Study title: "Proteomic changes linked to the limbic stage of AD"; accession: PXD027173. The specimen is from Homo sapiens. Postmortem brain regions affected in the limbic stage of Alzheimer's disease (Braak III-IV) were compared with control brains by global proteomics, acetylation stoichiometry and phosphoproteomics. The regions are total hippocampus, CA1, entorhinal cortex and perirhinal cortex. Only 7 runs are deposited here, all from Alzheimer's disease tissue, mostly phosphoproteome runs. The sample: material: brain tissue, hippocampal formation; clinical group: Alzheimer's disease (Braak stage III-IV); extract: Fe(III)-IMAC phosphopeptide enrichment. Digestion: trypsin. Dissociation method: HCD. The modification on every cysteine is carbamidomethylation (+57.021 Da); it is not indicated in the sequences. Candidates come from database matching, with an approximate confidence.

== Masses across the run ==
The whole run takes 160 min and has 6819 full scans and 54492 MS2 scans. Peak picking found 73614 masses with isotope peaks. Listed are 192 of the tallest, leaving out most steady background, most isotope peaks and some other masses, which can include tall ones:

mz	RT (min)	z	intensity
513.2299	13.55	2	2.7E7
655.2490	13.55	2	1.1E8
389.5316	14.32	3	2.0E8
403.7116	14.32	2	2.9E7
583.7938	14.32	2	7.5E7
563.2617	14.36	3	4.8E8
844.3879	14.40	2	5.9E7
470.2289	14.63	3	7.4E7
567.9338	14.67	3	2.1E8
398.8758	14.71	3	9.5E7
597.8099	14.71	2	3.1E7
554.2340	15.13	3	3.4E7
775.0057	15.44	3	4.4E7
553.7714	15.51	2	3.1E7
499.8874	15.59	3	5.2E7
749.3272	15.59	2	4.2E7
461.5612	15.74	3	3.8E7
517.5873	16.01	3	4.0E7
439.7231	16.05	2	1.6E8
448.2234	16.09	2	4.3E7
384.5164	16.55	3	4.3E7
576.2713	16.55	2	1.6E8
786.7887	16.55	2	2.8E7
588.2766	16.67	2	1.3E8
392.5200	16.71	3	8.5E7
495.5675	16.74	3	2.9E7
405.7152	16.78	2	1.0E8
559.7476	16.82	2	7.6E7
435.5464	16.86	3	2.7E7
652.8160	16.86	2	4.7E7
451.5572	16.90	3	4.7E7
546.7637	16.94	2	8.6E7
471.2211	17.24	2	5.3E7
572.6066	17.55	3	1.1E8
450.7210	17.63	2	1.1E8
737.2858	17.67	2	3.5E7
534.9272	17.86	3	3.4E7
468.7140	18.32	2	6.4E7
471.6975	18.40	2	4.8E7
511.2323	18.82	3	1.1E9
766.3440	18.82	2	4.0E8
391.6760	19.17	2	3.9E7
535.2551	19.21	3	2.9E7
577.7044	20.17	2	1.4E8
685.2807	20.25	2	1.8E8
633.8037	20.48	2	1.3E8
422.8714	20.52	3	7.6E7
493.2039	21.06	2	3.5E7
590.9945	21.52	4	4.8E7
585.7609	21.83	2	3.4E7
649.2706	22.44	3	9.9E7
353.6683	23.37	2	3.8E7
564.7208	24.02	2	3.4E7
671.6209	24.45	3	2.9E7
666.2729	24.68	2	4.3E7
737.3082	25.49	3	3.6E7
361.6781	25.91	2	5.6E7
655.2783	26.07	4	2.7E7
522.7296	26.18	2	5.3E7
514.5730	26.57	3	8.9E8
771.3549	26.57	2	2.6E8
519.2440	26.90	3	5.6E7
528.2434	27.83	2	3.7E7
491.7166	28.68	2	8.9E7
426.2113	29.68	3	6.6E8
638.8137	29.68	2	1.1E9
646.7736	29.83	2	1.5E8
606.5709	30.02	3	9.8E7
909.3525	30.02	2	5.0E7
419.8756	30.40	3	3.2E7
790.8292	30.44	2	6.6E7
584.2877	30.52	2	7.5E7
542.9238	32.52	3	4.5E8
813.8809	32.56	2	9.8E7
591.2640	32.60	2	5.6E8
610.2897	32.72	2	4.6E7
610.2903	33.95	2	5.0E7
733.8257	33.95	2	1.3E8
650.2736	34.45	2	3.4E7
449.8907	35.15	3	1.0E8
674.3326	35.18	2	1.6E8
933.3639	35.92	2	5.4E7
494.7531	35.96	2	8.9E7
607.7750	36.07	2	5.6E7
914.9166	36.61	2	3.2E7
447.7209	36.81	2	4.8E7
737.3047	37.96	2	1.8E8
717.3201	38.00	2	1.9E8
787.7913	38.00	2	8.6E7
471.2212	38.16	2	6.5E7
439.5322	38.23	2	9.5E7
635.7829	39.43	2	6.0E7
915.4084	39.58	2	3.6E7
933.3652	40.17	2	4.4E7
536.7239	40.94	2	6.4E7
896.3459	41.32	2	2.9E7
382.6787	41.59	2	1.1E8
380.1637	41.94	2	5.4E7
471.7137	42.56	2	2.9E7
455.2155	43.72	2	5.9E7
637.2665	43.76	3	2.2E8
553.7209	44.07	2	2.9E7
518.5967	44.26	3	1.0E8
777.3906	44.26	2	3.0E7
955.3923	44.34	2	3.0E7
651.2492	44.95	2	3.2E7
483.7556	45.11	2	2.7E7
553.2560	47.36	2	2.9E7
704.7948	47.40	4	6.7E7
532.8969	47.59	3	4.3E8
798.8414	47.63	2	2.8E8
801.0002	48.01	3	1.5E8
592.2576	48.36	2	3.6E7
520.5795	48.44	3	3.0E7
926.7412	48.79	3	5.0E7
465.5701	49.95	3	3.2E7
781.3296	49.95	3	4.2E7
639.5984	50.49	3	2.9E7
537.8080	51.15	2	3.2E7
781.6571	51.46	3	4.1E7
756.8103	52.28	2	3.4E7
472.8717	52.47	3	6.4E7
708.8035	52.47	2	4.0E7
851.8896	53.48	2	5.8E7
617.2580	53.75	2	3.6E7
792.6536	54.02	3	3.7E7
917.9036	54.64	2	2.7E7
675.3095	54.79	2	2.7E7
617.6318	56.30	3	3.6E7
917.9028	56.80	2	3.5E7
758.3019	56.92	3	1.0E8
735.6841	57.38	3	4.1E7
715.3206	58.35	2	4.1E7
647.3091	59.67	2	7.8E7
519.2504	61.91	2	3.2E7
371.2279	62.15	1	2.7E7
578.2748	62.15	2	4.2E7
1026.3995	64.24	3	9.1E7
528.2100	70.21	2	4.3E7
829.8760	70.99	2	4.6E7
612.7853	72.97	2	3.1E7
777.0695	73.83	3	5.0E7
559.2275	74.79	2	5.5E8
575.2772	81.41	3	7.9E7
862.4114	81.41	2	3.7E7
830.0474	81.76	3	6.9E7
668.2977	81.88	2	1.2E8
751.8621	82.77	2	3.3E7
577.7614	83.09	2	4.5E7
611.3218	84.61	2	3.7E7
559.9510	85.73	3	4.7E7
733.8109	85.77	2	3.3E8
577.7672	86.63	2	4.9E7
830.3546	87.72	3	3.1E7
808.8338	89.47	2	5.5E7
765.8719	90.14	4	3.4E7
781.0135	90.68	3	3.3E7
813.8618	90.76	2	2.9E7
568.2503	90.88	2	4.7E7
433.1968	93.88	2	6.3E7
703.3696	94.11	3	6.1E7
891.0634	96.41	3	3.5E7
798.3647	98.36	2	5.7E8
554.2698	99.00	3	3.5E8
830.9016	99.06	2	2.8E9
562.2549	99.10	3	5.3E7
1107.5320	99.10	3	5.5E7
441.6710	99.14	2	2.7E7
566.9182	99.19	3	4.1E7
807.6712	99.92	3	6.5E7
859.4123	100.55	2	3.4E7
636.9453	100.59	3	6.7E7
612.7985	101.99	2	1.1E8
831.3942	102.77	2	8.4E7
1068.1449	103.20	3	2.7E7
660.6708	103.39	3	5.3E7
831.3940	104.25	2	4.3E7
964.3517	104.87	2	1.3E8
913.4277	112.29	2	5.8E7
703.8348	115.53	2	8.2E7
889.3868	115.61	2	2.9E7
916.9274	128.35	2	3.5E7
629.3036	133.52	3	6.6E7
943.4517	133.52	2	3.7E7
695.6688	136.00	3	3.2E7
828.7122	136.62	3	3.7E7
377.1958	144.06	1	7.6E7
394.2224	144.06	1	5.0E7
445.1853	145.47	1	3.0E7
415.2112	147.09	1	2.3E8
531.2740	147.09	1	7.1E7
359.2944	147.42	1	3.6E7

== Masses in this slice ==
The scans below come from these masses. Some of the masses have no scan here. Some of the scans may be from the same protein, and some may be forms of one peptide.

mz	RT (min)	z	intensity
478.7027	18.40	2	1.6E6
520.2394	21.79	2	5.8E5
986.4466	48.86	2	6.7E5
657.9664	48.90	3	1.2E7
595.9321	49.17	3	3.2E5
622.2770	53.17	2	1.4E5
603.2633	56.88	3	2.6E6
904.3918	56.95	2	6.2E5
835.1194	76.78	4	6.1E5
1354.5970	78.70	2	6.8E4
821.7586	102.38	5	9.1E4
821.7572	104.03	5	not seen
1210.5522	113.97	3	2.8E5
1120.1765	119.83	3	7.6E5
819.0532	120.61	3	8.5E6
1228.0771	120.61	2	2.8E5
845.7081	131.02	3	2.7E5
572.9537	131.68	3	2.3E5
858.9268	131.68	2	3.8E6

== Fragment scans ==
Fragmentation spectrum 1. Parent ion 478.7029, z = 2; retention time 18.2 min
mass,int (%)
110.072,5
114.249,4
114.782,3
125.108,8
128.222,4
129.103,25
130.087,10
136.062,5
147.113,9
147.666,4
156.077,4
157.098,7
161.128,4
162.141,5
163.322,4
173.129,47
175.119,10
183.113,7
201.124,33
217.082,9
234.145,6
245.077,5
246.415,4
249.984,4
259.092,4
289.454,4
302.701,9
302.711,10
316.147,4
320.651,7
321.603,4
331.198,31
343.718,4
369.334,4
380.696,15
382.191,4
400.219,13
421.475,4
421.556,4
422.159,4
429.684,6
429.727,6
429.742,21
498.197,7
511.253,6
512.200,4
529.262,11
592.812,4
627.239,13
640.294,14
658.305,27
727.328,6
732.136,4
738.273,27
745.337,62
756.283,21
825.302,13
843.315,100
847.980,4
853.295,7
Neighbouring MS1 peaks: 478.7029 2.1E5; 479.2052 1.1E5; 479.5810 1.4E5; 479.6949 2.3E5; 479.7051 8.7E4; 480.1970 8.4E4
Peak identities:
m/z 147.11: y1
m/z 234.15: y2
m/z 331.20: y3
m/z 498.20: y4
m/z 627.24: y5
m/z 756.28: y6
m/z 843.32: y7
m/z 422.16: y7^2
m/z 201.12: b2
m/z 129.10: y1-H2O
m/z 130.09: y1-NH3
m/z 400.22: y4-H3PO4
m/z 529.26: y5-H3PO4
m/z 658.31: y6-H3PO4
m/z 738.27: y6-H2O
m/z 745.34: y7-H3PO4
m/z 825.30: y7-H2O
m/z 183.11: b2-H2O
m/z 173.13: a2
m/z 217.08: int. SE
m/z 259.09: int. EE
Top candidate: LSEES(ph)PSK 0.99
Source protein: Microtubule-associated protein 1A (MAP1A, P78559)

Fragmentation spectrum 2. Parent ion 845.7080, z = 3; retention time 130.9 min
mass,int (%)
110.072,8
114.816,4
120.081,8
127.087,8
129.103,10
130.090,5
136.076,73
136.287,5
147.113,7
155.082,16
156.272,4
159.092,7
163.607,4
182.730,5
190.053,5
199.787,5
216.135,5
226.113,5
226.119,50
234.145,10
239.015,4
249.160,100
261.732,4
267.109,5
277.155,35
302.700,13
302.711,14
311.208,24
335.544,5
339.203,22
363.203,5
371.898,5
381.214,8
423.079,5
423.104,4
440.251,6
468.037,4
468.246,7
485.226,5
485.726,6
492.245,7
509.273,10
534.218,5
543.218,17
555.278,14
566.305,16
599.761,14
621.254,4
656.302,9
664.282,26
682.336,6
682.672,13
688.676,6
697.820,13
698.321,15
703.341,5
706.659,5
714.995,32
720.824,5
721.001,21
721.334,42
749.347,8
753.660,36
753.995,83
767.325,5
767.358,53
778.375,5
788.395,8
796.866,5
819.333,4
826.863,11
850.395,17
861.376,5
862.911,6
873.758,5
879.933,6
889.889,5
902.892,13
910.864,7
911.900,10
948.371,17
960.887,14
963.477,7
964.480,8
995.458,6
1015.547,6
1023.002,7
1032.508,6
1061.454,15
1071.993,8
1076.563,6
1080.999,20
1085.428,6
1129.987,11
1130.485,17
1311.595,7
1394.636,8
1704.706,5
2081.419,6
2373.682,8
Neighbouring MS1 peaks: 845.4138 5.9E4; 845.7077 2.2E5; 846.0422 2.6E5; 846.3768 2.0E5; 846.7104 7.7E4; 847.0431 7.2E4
Peak identities:
m/z 147.11: y1
m/z 234.15: y2
m/z 381.21: y3
m/z 468.25: y4
m/z 555.28: y5
m/z 767.36: y7
m/z 948.37: y8
m/z 1061.45: y9
m/z 1311.60: y11
m/z 656.30: y11^2
m/z 720.82: y12^2
m/z 826.86: y14^2
m/z 960.89: y16^2
m/z 1129.99: y20^2
m/z 753.66: y20^3
m/z 277.16: b2
m/z 129.10: y1-H2O
m/z 216.14: y2-H2O
m/z 363.20: y3-H2O
m/z 226.11: y4-NH3^2
m/z 749.35: y7-H2O
m/z 850.40: y8-H3PO4
m/z 963.48: y9-H3PO4
m/z 1076.56: y10-H3PO4
m/z 861.38: y15-H3PO4^2
m/z 911.90: y16-H3PO4^2
m/z 1081.00: y20-H3PO4^2
m/z 249.16: a2
m/z 226.12: int. PGA
m/z 339.20: int. LPGA
m/z 440.25: int. PGAIT
m/z 534.22: int. PDSSF
m/z 621.25: int. PDSSFS
m/z 110.07: immonium H
m/z 120.08: immonium F
m/z 136.08: immonium Y
m/z 754.00: y20^3 13C
m/z 964.48: y9-H3PO4 13C
m/z 1130.49: y20^2 13C
Top candidate: YLPGAITS(ph)PDEHILT(ph)PDSSFSK 0.98
Source protein: Microtubule-associated protein 1A (MAP1A, P78559)

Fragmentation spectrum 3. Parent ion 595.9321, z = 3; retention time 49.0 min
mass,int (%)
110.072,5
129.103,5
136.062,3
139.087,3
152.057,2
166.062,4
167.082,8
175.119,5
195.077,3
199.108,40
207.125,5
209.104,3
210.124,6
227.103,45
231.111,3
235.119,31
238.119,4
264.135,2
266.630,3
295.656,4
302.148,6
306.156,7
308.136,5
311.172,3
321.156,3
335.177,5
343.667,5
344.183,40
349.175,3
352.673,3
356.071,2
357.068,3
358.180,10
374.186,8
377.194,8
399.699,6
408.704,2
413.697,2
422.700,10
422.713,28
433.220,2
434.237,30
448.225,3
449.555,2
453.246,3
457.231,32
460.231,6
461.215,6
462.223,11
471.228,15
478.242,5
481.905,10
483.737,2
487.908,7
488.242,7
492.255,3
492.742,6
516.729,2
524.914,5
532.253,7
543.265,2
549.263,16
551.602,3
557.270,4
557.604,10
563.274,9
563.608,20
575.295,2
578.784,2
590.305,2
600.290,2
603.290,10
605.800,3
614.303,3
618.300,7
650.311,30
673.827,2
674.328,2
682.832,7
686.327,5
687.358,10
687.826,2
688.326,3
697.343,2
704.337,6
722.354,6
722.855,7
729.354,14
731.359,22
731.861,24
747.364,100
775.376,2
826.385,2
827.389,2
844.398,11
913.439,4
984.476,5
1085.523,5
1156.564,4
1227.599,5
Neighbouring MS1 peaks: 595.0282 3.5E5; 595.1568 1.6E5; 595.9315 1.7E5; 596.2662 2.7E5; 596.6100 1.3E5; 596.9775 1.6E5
Peak identities:
m/z 175.12: y1
m/z 434.24: y4
m/z 549.26: y5
m/z 650.31: y6
m/z 747.36: y7
m/z 374.19: y7^2
m/z 422.71: y8^2
m/z 227.10: b2
m/z 461.22: b4
m/z 231.11: b4^2
m/z 532.25: b5
m/z 266.63: b5^2
m/z 603.29: b6
m/z 302.15: b6^2
m/z 704.34: b7
m/z 352.67: b7^2
m/z 775.38: b8
m/z 729.35: y7-H2O
m/z 827.39: y8-NH3
m/z 913.44: y9-H3PO4
m/z 984.48: y10-H3PO4
m/z 492.74: y10-H3PO4^2
m/z 1085.52: y11-H3PO4
m/z 543.27: y11-H3PO4^2
m/z 1156.56: y12-H3PO4
m/z 578.78: y12-H3PO4^2
m/z 1227.60: y13-H3PO4
m/z 614.30: y13-H3PO4^2
m/z 682.83: y14-H3PO4^2
m/z 731.36: y15-H3PO4^2
m/z 686.33: b7-H2O
m/z 343.67: b7-H2O^2
m/z 844.40: b9-H3PO4
m/z 422.70: b9-H3PO4^2
m/z 471.23: b10-H3PO4^2
m/z 199.11: a2
m/z 433.22: a4
m/z 575.30: a6
m/z 563.27: prec-H3PO4^3
m/z 207.13: int. PH-CO
m/z 209.10: int. HA
m/z 235.12: int. PH
m/z 306.16: int. PHA
m/z 377.19: int. PHAA
m/z 478.24: int. PHAAT
m/z 110.07: immonium H
m/z 731.86: y15-H3PO4^2 13C
Top candidate: PEPHAATAS(ph)PPTDGTTR 0.99
Source protein: Microtubule-associated protein 1A (MAP1A, P78559)

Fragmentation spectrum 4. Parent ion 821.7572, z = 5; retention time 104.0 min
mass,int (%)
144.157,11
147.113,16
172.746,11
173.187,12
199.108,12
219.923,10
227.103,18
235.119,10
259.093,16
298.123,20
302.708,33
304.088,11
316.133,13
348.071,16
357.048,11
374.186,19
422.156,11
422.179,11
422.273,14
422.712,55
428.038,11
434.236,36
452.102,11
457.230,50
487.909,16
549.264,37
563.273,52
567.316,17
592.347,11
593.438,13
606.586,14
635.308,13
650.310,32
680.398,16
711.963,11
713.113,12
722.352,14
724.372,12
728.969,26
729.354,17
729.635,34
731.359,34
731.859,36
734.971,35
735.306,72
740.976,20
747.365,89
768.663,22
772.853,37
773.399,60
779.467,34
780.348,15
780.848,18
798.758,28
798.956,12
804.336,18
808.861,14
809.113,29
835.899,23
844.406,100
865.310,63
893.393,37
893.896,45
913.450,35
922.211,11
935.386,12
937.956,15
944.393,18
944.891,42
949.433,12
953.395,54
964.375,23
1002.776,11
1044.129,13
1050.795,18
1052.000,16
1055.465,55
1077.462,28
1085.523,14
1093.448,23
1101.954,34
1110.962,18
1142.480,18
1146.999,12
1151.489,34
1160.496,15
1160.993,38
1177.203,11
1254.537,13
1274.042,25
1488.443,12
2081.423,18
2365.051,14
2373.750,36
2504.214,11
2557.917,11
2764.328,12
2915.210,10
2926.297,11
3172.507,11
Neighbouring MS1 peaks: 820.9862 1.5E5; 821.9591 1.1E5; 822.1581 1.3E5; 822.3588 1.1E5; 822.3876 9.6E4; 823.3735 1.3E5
Compared with scan 3, the neutral mass is about 2318.98 Da heavier. The peaks in common include that scan's y4, y5, y6, y7, y7^2 and y8^2.
Peak identities:
m/z 434.24: y4
m/z 549.26: y5
m/z 650.31: y6
m/z 747.37: y7
m/z 374.19: y7^2
m/z 422.71: y8^2
m/z 1254.54: y12
m/z 780.35: y15^2
m/z 893.39: y17^2
m/z 259.09: b2
m/z 953.40: b17^2
m/z 711.96: b19^3
m/z 1110.96: b20^2
m/z 740.98: b20^3
m/z 1160.50: b21^2
m/z 729.35: y7-H2O
m/z 1085.52: y11-H3PO4
m/z 731.36: y15-H3PO4^2
m/z 944.39: b17-H2O^2
m/z 944.89: b17-NH3^2
m/z 1101.95: b20-H2O^2
m/z 1151.49: b21-H2O^2
m/z 298.12: int. PMS-H2O
m/z 316.13: int. PMS
m/z 731.86: y15-H3PO4^2 13C
m/z 780.85: y15^2 13C
m/z 893.90: y17^2 13C
m/z 1160.99: b21^2 13C
Top candidate: EEMGHLMQAEDTSHHTAPMSVPEPHAATAS(ph)PPTDGTTR 0.90
Source protein: Microtubule-associated protein 1A (MAP1A, P78559)

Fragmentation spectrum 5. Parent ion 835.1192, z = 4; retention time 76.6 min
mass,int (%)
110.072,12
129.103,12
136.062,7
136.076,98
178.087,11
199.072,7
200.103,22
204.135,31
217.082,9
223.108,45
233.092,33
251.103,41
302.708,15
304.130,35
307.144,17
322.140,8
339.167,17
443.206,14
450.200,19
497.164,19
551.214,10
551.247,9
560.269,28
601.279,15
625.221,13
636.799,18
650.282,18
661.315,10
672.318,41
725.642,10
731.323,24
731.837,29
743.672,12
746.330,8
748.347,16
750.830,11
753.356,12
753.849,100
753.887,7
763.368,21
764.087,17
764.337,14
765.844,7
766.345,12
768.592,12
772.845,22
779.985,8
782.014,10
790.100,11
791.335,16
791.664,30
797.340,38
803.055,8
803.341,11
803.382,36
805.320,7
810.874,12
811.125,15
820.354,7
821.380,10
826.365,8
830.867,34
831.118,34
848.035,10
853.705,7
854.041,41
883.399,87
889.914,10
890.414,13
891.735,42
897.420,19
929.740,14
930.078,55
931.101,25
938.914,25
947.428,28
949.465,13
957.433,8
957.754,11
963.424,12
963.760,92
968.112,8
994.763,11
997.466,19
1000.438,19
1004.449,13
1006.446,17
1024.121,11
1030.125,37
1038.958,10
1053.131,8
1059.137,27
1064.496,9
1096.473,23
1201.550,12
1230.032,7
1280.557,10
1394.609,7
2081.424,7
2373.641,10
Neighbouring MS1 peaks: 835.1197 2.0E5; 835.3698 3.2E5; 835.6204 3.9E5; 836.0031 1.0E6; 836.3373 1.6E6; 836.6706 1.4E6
Peak identities:
m/z 204.14: y2
m/z 560.27: y6
m/z 661.32: y7
m/z 748.35: y8
m/z 443.21: y9^2
m/z 853.71: y24^3
m/z 929.74: y26^3
m/z 963.42: y27^3
m/z 251.10: b2
m/z 322.14: b3
m/z 450.20: b4
m/z 551.25: b5
m/z 129.10: y1-H2O
m/z 731.32: y8-NH3
m/z 765.84: y16-H3PO4^2
m/z 233.09: b2-H2O
m/z 304.13: b3-H2O
m/z 889.91: b16-H2O^2
m/z 890.41: b16-NH3^2
m/z 223.11: a2
m/z 830.87: prec-NH3^4
m/z 110.07: immonium H
m/z 136.08: immonium Y
m/z 766.35: y16-H3PO4^2 13C
m/z 831.12: prec-NH3^4 13C
Top candidate: YSAQTDITDDSLDRKSPASS(ph)FSHSTPSGN(deam)GK 0.80; else none of these 0.20
Source protein: Microtubule-associated protein 1A (MAP1A, P78559), if the peptide is right

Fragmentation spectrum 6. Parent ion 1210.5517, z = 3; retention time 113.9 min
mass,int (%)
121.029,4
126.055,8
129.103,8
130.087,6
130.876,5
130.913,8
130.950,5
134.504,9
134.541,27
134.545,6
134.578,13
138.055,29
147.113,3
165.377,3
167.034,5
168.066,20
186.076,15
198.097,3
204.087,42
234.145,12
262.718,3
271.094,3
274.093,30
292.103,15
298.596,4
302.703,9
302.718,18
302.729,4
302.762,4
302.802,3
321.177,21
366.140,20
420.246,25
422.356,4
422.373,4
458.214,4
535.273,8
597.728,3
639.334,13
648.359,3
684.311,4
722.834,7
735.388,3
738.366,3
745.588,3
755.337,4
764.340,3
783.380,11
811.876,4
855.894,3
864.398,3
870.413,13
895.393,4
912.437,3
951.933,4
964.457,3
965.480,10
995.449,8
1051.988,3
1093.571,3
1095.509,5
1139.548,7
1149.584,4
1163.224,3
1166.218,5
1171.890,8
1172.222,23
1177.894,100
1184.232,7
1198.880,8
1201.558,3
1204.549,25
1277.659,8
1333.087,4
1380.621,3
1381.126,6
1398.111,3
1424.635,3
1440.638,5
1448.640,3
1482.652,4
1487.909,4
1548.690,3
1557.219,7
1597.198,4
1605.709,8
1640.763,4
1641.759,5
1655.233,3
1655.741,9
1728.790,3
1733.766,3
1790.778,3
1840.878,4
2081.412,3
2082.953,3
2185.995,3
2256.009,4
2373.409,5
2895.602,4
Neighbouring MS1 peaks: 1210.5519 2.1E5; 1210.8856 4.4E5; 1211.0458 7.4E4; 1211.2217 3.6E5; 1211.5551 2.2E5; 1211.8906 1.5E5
Peak identities:
m/z 147.11: y1
m/z 234.15: y2
m/z 321.18: y3
m/z 420.25: y4
m/z 535.27: y5
m/z 648.36: y6
m/z 735.39: y7
m/z 965.48: y9
m/z 1093.57: y10
m/z 1277.66: y12
m/z 639.33: y12^2
m/z 722.83: y13^2
m/z 895.39: y16^2
m/z 951.93: y17^2
m/z 995.45: y18^2
m/z 1051.99: y19^2
m/z 1095.51: y20^2
m/z 1380.62: y25^2
m/z 458.21: b3
m/z 684.31: b5
m/z 783.38: b6
m/z 870.41: b7
m/z 1440.64: b12
m/z 764.34: b13^2
m/z 1640.76: b14
m/z 864.40: b15^2
m/z 1840.88: b16
m/z 964.46: b17^2
m/z 2186.00: b19
m/z 1333.09: b23^2
m/z 1605.71: b28^2
m/z 1655.23: b29^2
m/z 129.10: y1-H2O
m/z 130.09: y1-NH3
m/z 738.37: y14-H3PO4^2
m/z 1201.56: y22-NH3^2
m/z 755.34: b13-H2O^2
m/z 811.88: b14-H2O^2
m/z 1482.65: b26-H2O^2
m/z 1597.20: b28-NH3^2
m/z 1733.77: b31-NH3^2
m/z 1177.89: prec-H3PO4^3
m/z 1204.55: prec-H2O^3
m/z 1381.13: y25^2 13C
m/z 1641.76: b14 13C
m/z 1655.74: b29^2 13C
Top candidate: DRWPEVSPEDTQSLSLSEES(ph)PSKETSLDVSSK 0.99
Source protein: Microtubule-associated protein 1A (MAP1A, P78559)

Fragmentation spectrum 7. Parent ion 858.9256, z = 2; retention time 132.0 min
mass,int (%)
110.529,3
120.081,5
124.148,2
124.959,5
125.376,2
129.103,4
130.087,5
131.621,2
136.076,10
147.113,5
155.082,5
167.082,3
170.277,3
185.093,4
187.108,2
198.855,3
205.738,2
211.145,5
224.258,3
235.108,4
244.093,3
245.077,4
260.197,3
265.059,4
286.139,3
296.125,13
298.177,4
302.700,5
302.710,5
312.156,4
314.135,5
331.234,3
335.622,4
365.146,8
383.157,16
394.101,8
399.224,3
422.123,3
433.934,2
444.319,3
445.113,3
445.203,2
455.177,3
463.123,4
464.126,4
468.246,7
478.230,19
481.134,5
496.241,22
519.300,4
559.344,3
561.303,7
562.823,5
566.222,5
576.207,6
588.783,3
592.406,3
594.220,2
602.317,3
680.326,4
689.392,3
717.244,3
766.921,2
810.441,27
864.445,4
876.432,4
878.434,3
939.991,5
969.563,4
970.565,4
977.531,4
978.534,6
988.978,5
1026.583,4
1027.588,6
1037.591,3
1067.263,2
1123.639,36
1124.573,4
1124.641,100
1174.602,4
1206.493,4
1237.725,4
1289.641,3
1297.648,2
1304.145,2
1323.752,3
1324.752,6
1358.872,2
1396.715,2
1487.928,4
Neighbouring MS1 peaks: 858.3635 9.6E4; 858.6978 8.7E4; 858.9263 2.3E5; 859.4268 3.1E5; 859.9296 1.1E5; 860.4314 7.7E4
Peak identities:
m/z 147.11: y1
m/z 260.20: y2
m/z 331.23: y3
m/z 444.32: y4
m/z 559.34: y5
m/z 969.56: y9
m/z 1026.58: y10
m/z 1123.64: y11
m/z 1323.75: y13
m/z 265.06: b2
m/z 394.10: b3
m/z 481.13: b4
m/z 594.22: b5
m/z 129.10: y1-H2O
m/z 130.09: y1-NH3
m/z 766.92: y15-NH3^2
m/z 167.08: b2-H3PO4
m/z 296.13: b3-H3PO4
m/z 383.16: b4-H3PO4
m/z 463.12: b4-H2O
m/z 496.24: b5-H3PO4
m/z 576.21: b5-H2O
m/z 566.22: a5
m/z 298.18: int. SLP
m/z 314.14: int. PES
m/z 970.57: y9 13C
Top candidate: S(ph)PESLPGPALEDIAIK 0.99
Source protein: Microtubule-associated protein 1A (MAP1A, P78559)

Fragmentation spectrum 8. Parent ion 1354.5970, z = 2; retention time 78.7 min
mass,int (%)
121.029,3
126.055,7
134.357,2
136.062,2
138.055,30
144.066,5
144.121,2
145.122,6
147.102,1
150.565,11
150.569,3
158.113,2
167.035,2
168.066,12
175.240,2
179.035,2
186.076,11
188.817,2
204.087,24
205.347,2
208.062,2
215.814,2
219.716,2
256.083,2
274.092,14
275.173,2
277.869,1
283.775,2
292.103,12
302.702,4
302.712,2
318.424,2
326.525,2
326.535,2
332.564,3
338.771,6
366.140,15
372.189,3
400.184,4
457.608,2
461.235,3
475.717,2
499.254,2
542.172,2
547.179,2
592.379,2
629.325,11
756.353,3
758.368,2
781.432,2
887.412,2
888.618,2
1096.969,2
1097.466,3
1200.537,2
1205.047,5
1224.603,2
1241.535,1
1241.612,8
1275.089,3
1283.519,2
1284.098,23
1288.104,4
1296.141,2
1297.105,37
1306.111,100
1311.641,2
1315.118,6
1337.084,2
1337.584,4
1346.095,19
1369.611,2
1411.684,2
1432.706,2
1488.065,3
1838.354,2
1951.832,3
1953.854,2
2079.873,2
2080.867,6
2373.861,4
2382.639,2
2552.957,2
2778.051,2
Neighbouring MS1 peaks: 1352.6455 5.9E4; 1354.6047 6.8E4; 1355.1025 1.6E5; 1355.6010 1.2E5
Peak identities:
m/z 275.17: y2
m/z 461.24: y4
m/z 629.33: y6
m/z 758.37: y7
m/z 887.41: y8
m/z 1241.61: y11
m/z 400.18: b4
m/z 499.25: b5
m/z 756.35: b7
m/z 2079.87: b17
m/z 1411.68: y13-H3PO4
m/z 1096.97: y18-NH3^2
m/z 1369.61: b12-H3PO4
m/z 372.19: a4
m/z 1346.10: prec-NH3^2
m/z 1097.47: y18-NH3^2 13C
Top candidate: GQDVVQEWQETS(ph)PTREEPAGEQK 0.75; else GQDVVQEWQET(ph)SPTREEPAGEQK 0.15
Source protein: Microtubule-associated protein 1A (MAP1A, P78559)

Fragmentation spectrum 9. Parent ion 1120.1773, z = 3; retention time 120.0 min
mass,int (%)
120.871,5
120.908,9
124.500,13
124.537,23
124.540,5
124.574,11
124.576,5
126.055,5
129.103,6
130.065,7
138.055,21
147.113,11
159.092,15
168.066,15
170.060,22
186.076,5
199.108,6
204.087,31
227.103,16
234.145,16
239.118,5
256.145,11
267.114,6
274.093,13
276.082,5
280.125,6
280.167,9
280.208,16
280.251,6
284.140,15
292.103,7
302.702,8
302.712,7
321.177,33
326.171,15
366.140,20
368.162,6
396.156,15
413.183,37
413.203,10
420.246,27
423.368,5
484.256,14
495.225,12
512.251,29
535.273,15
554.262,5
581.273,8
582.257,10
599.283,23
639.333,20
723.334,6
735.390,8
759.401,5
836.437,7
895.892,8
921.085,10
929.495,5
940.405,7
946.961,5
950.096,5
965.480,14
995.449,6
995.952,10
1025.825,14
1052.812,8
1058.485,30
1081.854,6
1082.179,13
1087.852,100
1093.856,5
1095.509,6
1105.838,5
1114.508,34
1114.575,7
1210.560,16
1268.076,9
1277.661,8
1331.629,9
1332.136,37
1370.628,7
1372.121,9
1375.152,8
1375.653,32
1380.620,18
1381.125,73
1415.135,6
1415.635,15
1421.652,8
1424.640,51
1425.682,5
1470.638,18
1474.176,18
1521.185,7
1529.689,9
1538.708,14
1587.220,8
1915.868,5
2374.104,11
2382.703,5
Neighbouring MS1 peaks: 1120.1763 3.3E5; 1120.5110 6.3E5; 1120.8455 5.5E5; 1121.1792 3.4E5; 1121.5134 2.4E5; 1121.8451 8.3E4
Relative to scan 6, this peptide measures about 271.12 Da lighter. The peaks in common include that scan's y5, y7, y9, y12, y12^2, y18^2, y20^2 and y25^2. Moved by the same mass: scan 6's b5 to 413.18 (b3 here), b6 to 512.25 (b4 here), b7 to 599.28 (b5 here).
Peak identities:
m/z 147.11: y1
m/z 234.15: y2
m/z 321.18: y3
m/z 420.25: y4
m/z 535.27: y5
m/z 735.39: y7
m/z 836.44: y8
m/z 965.48: y9
m/z 1277.66: y12
m/z 639.33: y12^2
m/z 995.45: y18^2
m/z 1095.51: y20^2
m/z 1380.62: y25^2
m/z 284.14: b2
m/z 413.18: b3
m/z 512.25: b4
m/z 599.28: b5
m/z 940.41: b8
m/z 129.10: y1-H2O
m/z 1331.63: y25-H3PO4^2
m/z 1372.12: y25-NH3^2
m/z 1375.15: y26-H3PO4^2
m/z 1415.14: y26-H2O^2
m/z 1415.64: y26-NH3^2
m/z 1529.69: y28-NH3^2
m/z 581.27: b5-H2O
m/z 256.15: a2
m/z 484.26: a4
m/z 1114.51: prec-NH3^3
m/z 326.17: int. PEV
m/z 413.20: int. PEVS
m/z 159.09: immonium W
m/z 995.95: y18^2 13C
Top candidate: WPEVSPEDTQSLSLSEES(ph)PSKETSLDVSSK 0.75; else WPEVSPEDTQSLSLS(ph)EESPSKETSLDVSSK 0.15; else WPEVSPEDTQSLS(ph)LSEESPSKETSLDVSSK 0.10
Source protein: Microtubule-associated protein 1A (MAP1A, P78559)

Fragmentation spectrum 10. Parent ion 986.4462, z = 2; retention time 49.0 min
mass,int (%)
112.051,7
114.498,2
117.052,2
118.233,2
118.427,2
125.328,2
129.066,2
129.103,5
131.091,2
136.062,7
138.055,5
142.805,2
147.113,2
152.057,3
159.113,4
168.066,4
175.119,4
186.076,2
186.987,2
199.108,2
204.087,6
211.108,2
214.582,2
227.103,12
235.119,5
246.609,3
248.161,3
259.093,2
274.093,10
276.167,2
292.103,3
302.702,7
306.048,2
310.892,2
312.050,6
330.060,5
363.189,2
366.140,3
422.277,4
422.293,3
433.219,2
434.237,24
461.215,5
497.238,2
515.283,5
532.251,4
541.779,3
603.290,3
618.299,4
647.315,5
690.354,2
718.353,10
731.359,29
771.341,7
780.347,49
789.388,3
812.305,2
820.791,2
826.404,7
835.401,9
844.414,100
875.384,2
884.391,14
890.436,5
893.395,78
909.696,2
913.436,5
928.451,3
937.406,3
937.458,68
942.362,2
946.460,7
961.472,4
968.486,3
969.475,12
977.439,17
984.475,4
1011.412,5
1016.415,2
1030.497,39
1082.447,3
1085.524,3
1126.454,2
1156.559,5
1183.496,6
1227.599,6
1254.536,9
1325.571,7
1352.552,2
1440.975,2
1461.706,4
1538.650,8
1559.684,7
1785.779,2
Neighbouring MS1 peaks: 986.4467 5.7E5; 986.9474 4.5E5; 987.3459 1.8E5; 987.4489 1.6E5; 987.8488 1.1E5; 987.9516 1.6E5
Relative to scan 3, this peptide measures about 186.10 Da heavier. Recurring here: that scan's y1 and y4. Moved by the same mass: that scan's b4 to 647.32 (b6 here), b5 to 718.35 (b7 here), b6 to 789.39 (b8 here), b7 to 890.44 (b9 here), b8 to 961.47 (b10 here).
Peak identities:
m/z 175.12: y1
m/z 276.17: y2
m/z 434.24: y4
m/z 844.41: y8
m/z 1011.41: y9
m/z 1082.45: y10
m/z 1183.50: y11
m/z 1254.54: y12
m/z 1325.57: y13
m/z 1559.68: y15
m/z 780.35: y15^2
m/z 1785.78: y17
m/z 893.40: y17^2
m/z 647.32: b6
m/z 718.35: b7
m/z 789.39: b8
m/z 890.44: b9
m/z 961.47: b10
m/z 1538.65: b15
m/z 826.40: y8-H2O
m/z 913.44: y9-H3PO4
m/z 984.48: y10-H3PO4
m/z 1085.52: y11-H3PO4
m/z 1156.56: y12-H3PO4
m/z 1227.60: y13-H3PO4
m/z 1461.71: y15-H3PO4
m/z 731.36: y15-H3PO4^2
m/z 771.34: y15-H2O^2
m/z 884.39: y17-H2O^2
m/z 1030.50: b11-H3PO4
m/z 159.11: a2
m/z 690.35: a7
m/z 937.46: prec-H3PO4^2
m/z 977.44: prec-H2O^2
m/z 199.11: int. PT
m/z 227.10: int. PE
m/z 235.12: int. PH
m/z 461.22: int. PEPH
m/z 532.25: int. PEPHA
m/z 603.29: int. PEPHAA
Top candidate: SVPEPHAATAS(ph)PPTDGTTR 0.99
Source protein: Microtubule-associated protein 1A (MAP1A, P78559)

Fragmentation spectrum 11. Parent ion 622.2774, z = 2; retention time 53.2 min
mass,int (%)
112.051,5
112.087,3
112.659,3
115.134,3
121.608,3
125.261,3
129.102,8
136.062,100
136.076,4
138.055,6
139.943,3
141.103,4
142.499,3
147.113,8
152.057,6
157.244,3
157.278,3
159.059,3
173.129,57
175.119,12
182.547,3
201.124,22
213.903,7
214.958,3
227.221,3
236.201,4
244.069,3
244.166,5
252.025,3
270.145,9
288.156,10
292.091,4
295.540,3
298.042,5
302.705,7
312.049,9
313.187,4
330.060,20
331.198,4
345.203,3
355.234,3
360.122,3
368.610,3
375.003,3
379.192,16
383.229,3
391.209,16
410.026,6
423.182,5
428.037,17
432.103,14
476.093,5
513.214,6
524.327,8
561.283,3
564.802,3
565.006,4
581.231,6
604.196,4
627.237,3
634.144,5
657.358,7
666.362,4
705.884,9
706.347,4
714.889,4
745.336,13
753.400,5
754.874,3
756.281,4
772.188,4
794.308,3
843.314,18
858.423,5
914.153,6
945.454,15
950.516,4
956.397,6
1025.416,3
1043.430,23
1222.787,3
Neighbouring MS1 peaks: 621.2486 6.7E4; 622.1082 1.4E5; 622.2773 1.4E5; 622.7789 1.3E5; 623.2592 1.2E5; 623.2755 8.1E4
Compared with scan 1, this peptide measures about 287.15 Da heavier. Shared peaks include that scan's y1, y3, y5, y6 and y7.
Peak identities:
m/z 147.11: y1
m/z 331.20: y3
m/z 627.24: y5
m/z 756.28: y6
m/z 843.31: y7
m/z 956.40: y8
m/z 1043.43: y9
m/z 201.12: b2
m/z 288.16: b3
m/z 129.10: y1-H2O
m/z 313.19: y3-H2O
m/z 745.34: y7-H3PO4
m/z 858.42: y8-H3PO4
m/z 945.45: y9-H3PO4
m/z 1025.42: y9-H2O
m/z 513.21: y9-H2O^2
m/z 270.15: b3-H2O
m/z 383.23: b4-H2O
m/z 173.13: a2
Top candidate: SLSLSEES(ph)PSK 0.90; else SLSLSEESPS(ph)K 0.05
Source protein: Microtubule-associated protein 1A (MAP1A, P78559)

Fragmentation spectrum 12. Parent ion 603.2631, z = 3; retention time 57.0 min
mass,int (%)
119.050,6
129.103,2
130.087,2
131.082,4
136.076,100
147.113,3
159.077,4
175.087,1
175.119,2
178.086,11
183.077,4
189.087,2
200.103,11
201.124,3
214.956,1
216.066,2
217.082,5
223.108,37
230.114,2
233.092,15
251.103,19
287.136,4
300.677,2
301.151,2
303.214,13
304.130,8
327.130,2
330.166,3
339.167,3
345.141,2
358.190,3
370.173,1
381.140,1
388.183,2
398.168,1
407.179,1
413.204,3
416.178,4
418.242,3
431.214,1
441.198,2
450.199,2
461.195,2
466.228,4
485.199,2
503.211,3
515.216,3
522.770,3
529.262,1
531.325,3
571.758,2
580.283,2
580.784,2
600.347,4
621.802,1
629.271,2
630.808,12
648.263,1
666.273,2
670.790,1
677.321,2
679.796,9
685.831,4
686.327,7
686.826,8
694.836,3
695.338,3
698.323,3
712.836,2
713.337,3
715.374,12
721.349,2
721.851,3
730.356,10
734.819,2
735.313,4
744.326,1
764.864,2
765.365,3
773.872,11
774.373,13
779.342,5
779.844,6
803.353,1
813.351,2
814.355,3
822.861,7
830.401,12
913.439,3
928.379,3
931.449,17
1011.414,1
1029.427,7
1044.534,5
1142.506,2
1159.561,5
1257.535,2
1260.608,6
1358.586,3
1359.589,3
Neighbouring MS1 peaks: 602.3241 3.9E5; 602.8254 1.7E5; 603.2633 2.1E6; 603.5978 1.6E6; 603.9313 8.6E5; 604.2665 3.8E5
Peak identities:
m/z 147.11: y1
m/z 303.21: y2
m/z 418.24: y3
m/z 531.33: y4
m/z 698.32: y5
m/z 813.35: y6
m/z 407.18: y6^2
m/z 928.38: y7
m/z 1029.43: y8
m/z 515.22: y8^2
m/z 1142.51: y9
m/z 571.76: y9^2
m/z 1257.54: y10
m/z 629.27: y10^2
m/z 1358.59: y11
m/z 679.80: y11^2
m/z 822.86: y14^2
m/z 251.10: b2
m/z 450.20: b4
m/z 666.27: b6
m/z 129.10: y1-H2O
m/z 130.09: y1-NH3
m/z 600.35: y5-H3PO4
m/z 300.68: y5-H3PO4^2
m/z 715.37: y6-H3PO4
m/z 358.19: y6-H3PO4^2
m/z 830.40: y7-H3PO4
m/z 931.45: y8-H3PO4
m/z 1011.41: y8-H2O
m/z 466.23: y8-H3PO4^2
m/z 1044.53: y9-H3PO4
m/z 522.77: y9-H3PO4^2
m/z 1159.56: y10-H3PO4
m/z 580.28: y10-H3PO4^2
m/z 1260.61: y11-H3PO4
m/z 630.81: y11-H3PO4^2
m/z 670.79: y11-H2O^2
m/z 694.84: y12-H3PO4^2
m/z 734.82: y12-H2O^2
m/z 735.31: y12-NH3^2
m/z 730.36: y13-H3PO4^2
m/z 773.87: y14-H3PO4^2
m/z 233.09: b2-H2O
m/z 304.13: b3-H2O
m/z 648.26: b6-H2O
m/z 223.11: a2
m/z 131.08: int. SA-CO
m/z 159.08: int. SA
m/z 189.09: int. TD-CO
m/z 200.10: int. AQ
m/z 217.08: int. TD
m/z 230.11: int. QT
m/z 287.14: int. SAQ
m/z 301.15: int. AQT
m/z 327.13: int. QTD-H2O
m/z 330.17: int. TDI
m/z 345.14: int. QTD
m/z 388.18: int. SAQT
m/z 416.18: int. AQTD
m/z 431.21: int. TDIT
m/z 136.08: immonium Y
m/z 580.78: y10-H3PO4^2 13C
m/z 695.34: y12-H3PO4^2 13C
m/z 774.37: y14-H3PO4^2 13C
m/z 1359.59: y11 13C
Top candidate: YSAQTDITDDS(ph)LDRK 0.99
Source protein: Microtubule-associated protein 1A (MAP1A, P78559)

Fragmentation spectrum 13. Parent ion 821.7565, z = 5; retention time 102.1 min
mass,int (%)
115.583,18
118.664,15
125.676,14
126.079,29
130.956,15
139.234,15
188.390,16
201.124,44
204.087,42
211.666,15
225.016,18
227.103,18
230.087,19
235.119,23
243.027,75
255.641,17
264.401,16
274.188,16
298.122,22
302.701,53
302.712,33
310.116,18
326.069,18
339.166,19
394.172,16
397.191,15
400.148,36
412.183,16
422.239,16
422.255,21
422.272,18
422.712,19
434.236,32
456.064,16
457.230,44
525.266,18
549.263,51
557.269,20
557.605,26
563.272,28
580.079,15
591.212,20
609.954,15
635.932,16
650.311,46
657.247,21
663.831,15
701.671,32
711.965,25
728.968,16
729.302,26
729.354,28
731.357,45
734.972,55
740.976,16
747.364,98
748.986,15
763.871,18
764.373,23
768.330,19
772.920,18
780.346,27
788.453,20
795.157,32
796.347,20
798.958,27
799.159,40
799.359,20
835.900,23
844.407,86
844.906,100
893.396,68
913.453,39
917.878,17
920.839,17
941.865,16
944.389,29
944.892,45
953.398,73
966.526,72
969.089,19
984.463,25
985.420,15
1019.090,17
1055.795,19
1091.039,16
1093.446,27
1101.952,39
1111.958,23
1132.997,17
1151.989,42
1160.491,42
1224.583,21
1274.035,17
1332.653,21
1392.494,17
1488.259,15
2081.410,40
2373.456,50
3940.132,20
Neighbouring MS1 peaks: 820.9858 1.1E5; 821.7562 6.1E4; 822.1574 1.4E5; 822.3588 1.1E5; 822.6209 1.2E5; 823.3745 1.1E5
The same precursor as scan 4, but 2 min earlier. Recurring here: scan 4's b21^2, y4, y5, y6, y7, y8^2, y15^2 and y17^2.
Peak identities:
m/z 434.24: y4
m/z 549.26: y5
m/z 650.31: y6
m/z 747.36: y7
m/z 422.71: y8^2
m/z 780.35: y15^2
m/z 893.40: y17^2
m/z 917.88: b16^2
m/z 953.40: b17^2
m/z 635.93: b17^3
m/z 711.97: b19^3
m/z 740.98: b20^3
m/z 1160.49: b21^2
m/z 729.35: y7-H2O
m/z 731.36: y15-H3PO4^2
m/z 944.39: b17-H2O^2
m/z 944.89: b17-NH3^2
m/z 1101.95: b20-H2O^2
m/z 1151.99: b21-NH3^2
Top candidate: EEMGHLMQAEDTSHHTAPMSVPEPHAATAS(ph)PPTDGTTR 0.90
Source protein: Microtubule-associated protein 1A (MAP1A, P78559)

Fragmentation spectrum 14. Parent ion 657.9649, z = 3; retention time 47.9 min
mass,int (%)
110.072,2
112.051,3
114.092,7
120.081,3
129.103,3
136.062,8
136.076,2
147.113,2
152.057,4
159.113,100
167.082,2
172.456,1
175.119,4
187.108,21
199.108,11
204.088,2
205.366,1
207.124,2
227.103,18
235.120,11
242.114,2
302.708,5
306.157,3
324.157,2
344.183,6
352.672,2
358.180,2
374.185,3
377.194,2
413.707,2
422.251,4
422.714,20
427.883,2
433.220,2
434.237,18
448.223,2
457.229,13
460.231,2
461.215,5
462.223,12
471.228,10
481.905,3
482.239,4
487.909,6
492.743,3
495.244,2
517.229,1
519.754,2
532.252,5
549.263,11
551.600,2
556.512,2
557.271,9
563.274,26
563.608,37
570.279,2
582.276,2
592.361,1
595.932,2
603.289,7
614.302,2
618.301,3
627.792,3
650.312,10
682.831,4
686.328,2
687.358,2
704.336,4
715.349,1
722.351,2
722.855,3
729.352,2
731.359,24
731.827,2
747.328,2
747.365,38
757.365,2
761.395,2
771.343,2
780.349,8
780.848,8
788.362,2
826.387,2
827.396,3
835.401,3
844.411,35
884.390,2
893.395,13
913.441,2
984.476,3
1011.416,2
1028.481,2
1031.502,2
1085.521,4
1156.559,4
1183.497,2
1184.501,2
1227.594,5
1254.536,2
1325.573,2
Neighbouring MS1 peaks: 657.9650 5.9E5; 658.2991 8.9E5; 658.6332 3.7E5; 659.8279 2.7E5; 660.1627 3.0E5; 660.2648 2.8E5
The same neutral mass as scan 10, in a different charge state. Recurring here: that scan's y4, y8, y9, y11, y12, y13, y15^2 and y17^2.
Peak identities:
m/z 175.12: y1
m/z 434.24: y4
m/z 549.26: y5
m/z 650.31: y6
m/z 747.37: y7
m/z 374.19: y7^2
m/z 844.41: y8
m/z 422.71: y8^2
m/z 1011.42: y9
m/z 1183.50: y11
m/z 1254.54: y12
m/z 1325.57: y13
m/z 731.83: y14^2
m/z 780.35: y15^2
m/z 893.40: y17^2
m/z 595.93: y17^3
m/z 187.11: b2
m/z 729.35: y7-H2O
m/z 827.40: y8-NH3
m/z 413.71: y8-H2O^2
m/z 913.44: y9-H3PO4
m/z 984.48: y10-H3PO4
m/z 492.74: y10-H3PO4^2
m/z 1085.52: y11-H3PO4
m/z 1156.56: y12-H3PO4
m/z 1227.59: y13-H3PO4
m/z 614.30: y13-H3PO4^2
m/z 682.83: y14-H3PO4^2
m/z 731.36: y15-H3PO4^2
m/z 771.34: y15-H2O^2
m/z 884.39: y17-H2O^2
m/z 159.11: a2
m/z 199.11: int. PT
m/z 207.12: int. PH-CO
m/z 227.10: int. PE
m/z 235.12: int. PH
m/z 306.16: int. PHA
m/z 324.16: int. PEP
m/z 377.19: int. PHAA
m/z 461.22: int. PEPH
m/z 532.25: int. PEPHA
m/z 603.29: int. PEPHAA
m/z 110.07: immonium H
m/z 780.85: y15^2 13C
m/z 1184.50: y11 13C
Top candidate: SVPEPHAATAS(ph)PPTDGTTR 0.99
Source protein: Microtubule-associated protein 1A (MAP1A, P78559)

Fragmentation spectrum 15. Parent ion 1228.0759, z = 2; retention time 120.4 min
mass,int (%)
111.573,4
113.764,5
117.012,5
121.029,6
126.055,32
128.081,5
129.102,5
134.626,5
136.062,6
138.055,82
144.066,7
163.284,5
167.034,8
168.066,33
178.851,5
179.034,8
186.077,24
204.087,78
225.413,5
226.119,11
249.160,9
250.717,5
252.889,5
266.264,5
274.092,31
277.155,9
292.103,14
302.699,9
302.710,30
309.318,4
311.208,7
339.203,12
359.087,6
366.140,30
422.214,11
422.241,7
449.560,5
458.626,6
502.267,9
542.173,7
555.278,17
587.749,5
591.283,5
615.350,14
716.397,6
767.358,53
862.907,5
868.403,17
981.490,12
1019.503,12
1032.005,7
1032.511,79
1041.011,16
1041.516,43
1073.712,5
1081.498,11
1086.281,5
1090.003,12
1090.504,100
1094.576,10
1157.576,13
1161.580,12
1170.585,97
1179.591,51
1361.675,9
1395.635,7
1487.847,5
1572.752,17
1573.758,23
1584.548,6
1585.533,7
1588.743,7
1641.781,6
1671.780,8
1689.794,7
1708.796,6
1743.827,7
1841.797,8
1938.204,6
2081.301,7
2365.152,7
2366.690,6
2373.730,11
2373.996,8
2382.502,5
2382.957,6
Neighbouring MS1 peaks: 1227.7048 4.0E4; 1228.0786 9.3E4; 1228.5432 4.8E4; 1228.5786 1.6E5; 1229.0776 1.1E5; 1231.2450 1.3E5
Relative to scan 2, the neutral mass is about 79.96 Da lighter. Recurring here: that scan's b2, y5 and y7. Shifted by that mass, divided by the ion's charge: that scan's y8 to 868.40, y9 to 981.49, y20^2 to 1090.00.
Peak identities:
m/z 555.28: y5
m/z 767.36: y7
m/z 868.40: y8
m/z 981.49: y9
m/z 1094.58: y10
m/z 1572.75: y14
m/z 1090.00: y20^2
m/z 277.16: b2
m/z 502.27: b5
m/z 615.35: b6
m/z 716.40: b7
m/z 129.10: y1-H2O
m/z 1641.78: y15-H3PO4
m/z 1041.01: y20-H3PO4^2
m/z 1081.50: y20-NH3^2
m/z 249.16: a2
m/z 1573.76: y14 13C
Top candidate: YLPGAITS(ph)PDEHILTPDSSFSK 0.90
Source protein: Microtubule-associated protein 1A (MAP1A, P78559)

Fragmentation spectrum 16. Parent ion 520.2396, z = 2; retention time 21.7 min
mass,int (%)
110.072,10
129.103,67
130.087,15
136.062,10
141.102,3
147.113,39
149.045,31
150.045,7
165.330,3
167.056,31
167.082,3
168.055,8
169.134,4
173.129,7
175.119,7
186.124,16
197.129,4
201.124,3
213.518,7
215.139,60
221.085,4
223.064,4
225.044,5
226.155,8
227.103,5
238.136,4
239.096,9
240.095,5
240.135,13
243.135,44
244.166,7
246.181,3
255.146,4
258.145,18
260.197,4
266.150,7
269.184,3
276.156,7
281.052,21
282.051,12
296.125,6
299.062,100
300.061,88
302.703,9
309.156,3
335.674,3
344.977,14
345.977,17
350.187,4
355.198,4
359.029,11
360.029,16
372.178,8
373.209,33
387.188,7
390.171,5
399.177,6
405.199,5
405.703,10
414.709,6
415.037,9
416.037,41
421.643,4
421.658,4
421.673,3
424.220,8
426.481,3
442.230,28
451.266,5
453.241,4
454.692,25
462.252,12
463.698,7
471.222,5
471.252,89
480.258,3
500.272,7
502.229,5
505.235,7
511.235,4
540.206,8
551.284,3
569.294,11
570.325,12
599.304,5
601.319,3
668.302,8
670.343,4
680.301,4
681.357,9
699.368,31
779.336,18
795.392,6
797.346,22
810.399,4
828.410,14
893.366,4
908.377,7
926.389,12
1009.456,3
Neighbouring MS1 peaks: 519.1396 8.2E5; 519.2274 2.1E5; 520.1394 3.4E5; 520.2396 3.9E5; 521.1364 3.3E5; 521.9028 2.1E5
Peak identities:
m/z 147.11: y1
m/z 276.16: y2
m/z 373.21: y3
m/z 540.21: y4
m/z 668.30: y5
m/z 797.35: y6
m/z 399.18: y6^2
m/z 926.39: y7
m/z 463.70: y7^2
m/z 243.14: b2
m/z 372.18: b3
m/z 500.27: b4
m/z 893.37: b7
m/z 129.10: y1-H2O
m/z 130.09: y1-NH3
m/z 258.15: y2-H2O
m/z 355.20: y3-H2O
m/z 442.23: y4-H3PO4
m/z 570.33: y5-H3PO4
m/z 699.37: y6-H3PO4
m/z 779.34: y6-H2O
m/z 350.19: y6-H3PO4^2
m/z 390.17: y6-H2O^2
m/z 828.41: y7-H3PO4
m/z 908.38: y7-H2O
m/z 414.71: y7-H3PO4^2
m/z 454.69: y7-H2O^2
m/z 569.29: b5-H3PO4
m/z 795.39: b7-H3PO4
m/z 215.14: a2
m/z 471.25: prec-H3PO4^2
m/z 511.24: prec-H2O^2
m/z 227.10: int. PE
m/z 387.19: int. EEK
Top candidate: LEEKS(ph)PEK 0.99
Source protein: Microtubule-associated protein 1A (MAP1A, P78559)

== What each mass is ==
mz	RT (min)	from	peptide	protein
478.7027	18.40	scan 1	LSEES(ph)PSK	MAP1A
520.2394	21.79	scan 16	LEEKS(ph)PEK	MAP1A
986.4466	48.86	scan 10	SVPEPHAATAS(ph)PPTDGTTR	MAP1A
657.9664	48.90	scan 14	SVPEPHAATAS(ph)PPTDGTTR	MAP1A
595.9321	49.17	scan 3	PEPHAATAS(ph)PPTDGTTR	MAP1A
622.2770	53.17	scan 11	SLSLSEES(ph)PSK (site uncertain)	MAP1A
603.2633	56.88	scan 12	YSAQTDITDDS(ph)LDRK	MAP1A
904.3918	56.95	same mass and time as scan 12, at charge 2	YSAQTDITDDS(ph)LDRK	MAP1A
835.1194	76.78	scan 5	YSAQTDITDDSLDRKSPASS(ph)FSHSTPSGN(deam)GK (uncertain)	MAP1A, if the peptide is right
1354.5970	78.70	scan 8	GQDVVQEWQETS(ph)PTREEPAGEQK (site uncertain)	MAP1A
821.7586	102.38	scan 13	EEMGHLMQAEDTSHHTAPMSVPEPHAATAS(ph)PPTDGTTR	MAP1A
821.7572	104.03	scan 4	EEMGHLMQAEDTSHHTAPMSVPEPHAATAS(ph)PPTDGTTR	MAP1A
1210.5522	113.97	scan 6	DRWPEVSPEDTQSLSLSEES(ph)PSKETSLDVSSK	MAP1A
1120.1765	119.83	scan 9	WPEVSPEDTQSLSLSEES(ph)PSKETSLDVSSK (site uncertain)	MAP1A
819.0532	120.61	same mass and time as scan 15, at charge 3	YLPGAITS(ph)PDEHILTPDSSFSK	MAP1A
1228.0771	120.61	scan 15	YLPGAITS(ph)PDEHILTPDSSFSK	MAP1A
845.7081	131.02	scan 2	YLPGAITS(ph)PDEHILT(ph)PDSSFSK	MAP1A
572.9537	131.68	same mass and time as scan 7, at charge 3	S(ph)PESLPGPALEDIAIK	MAP1A
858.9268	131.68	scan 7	S(ph)PESLPGPALEDIAIK	MAP1A

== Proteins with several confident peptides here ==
- Scans 1, 2, 3, 4, 6, 7, 8, 9, 10, 11, 12, 13, 14, 15 and 16: 12 peptides of Microtubule-associated protein 1A (MAP1A, P78559). These scans cover residues 1184-1215, 1235-1287, 1304-1341, 1596-1603 and 1643-1665 of its 2803 residues. Scan 5 may belong here too.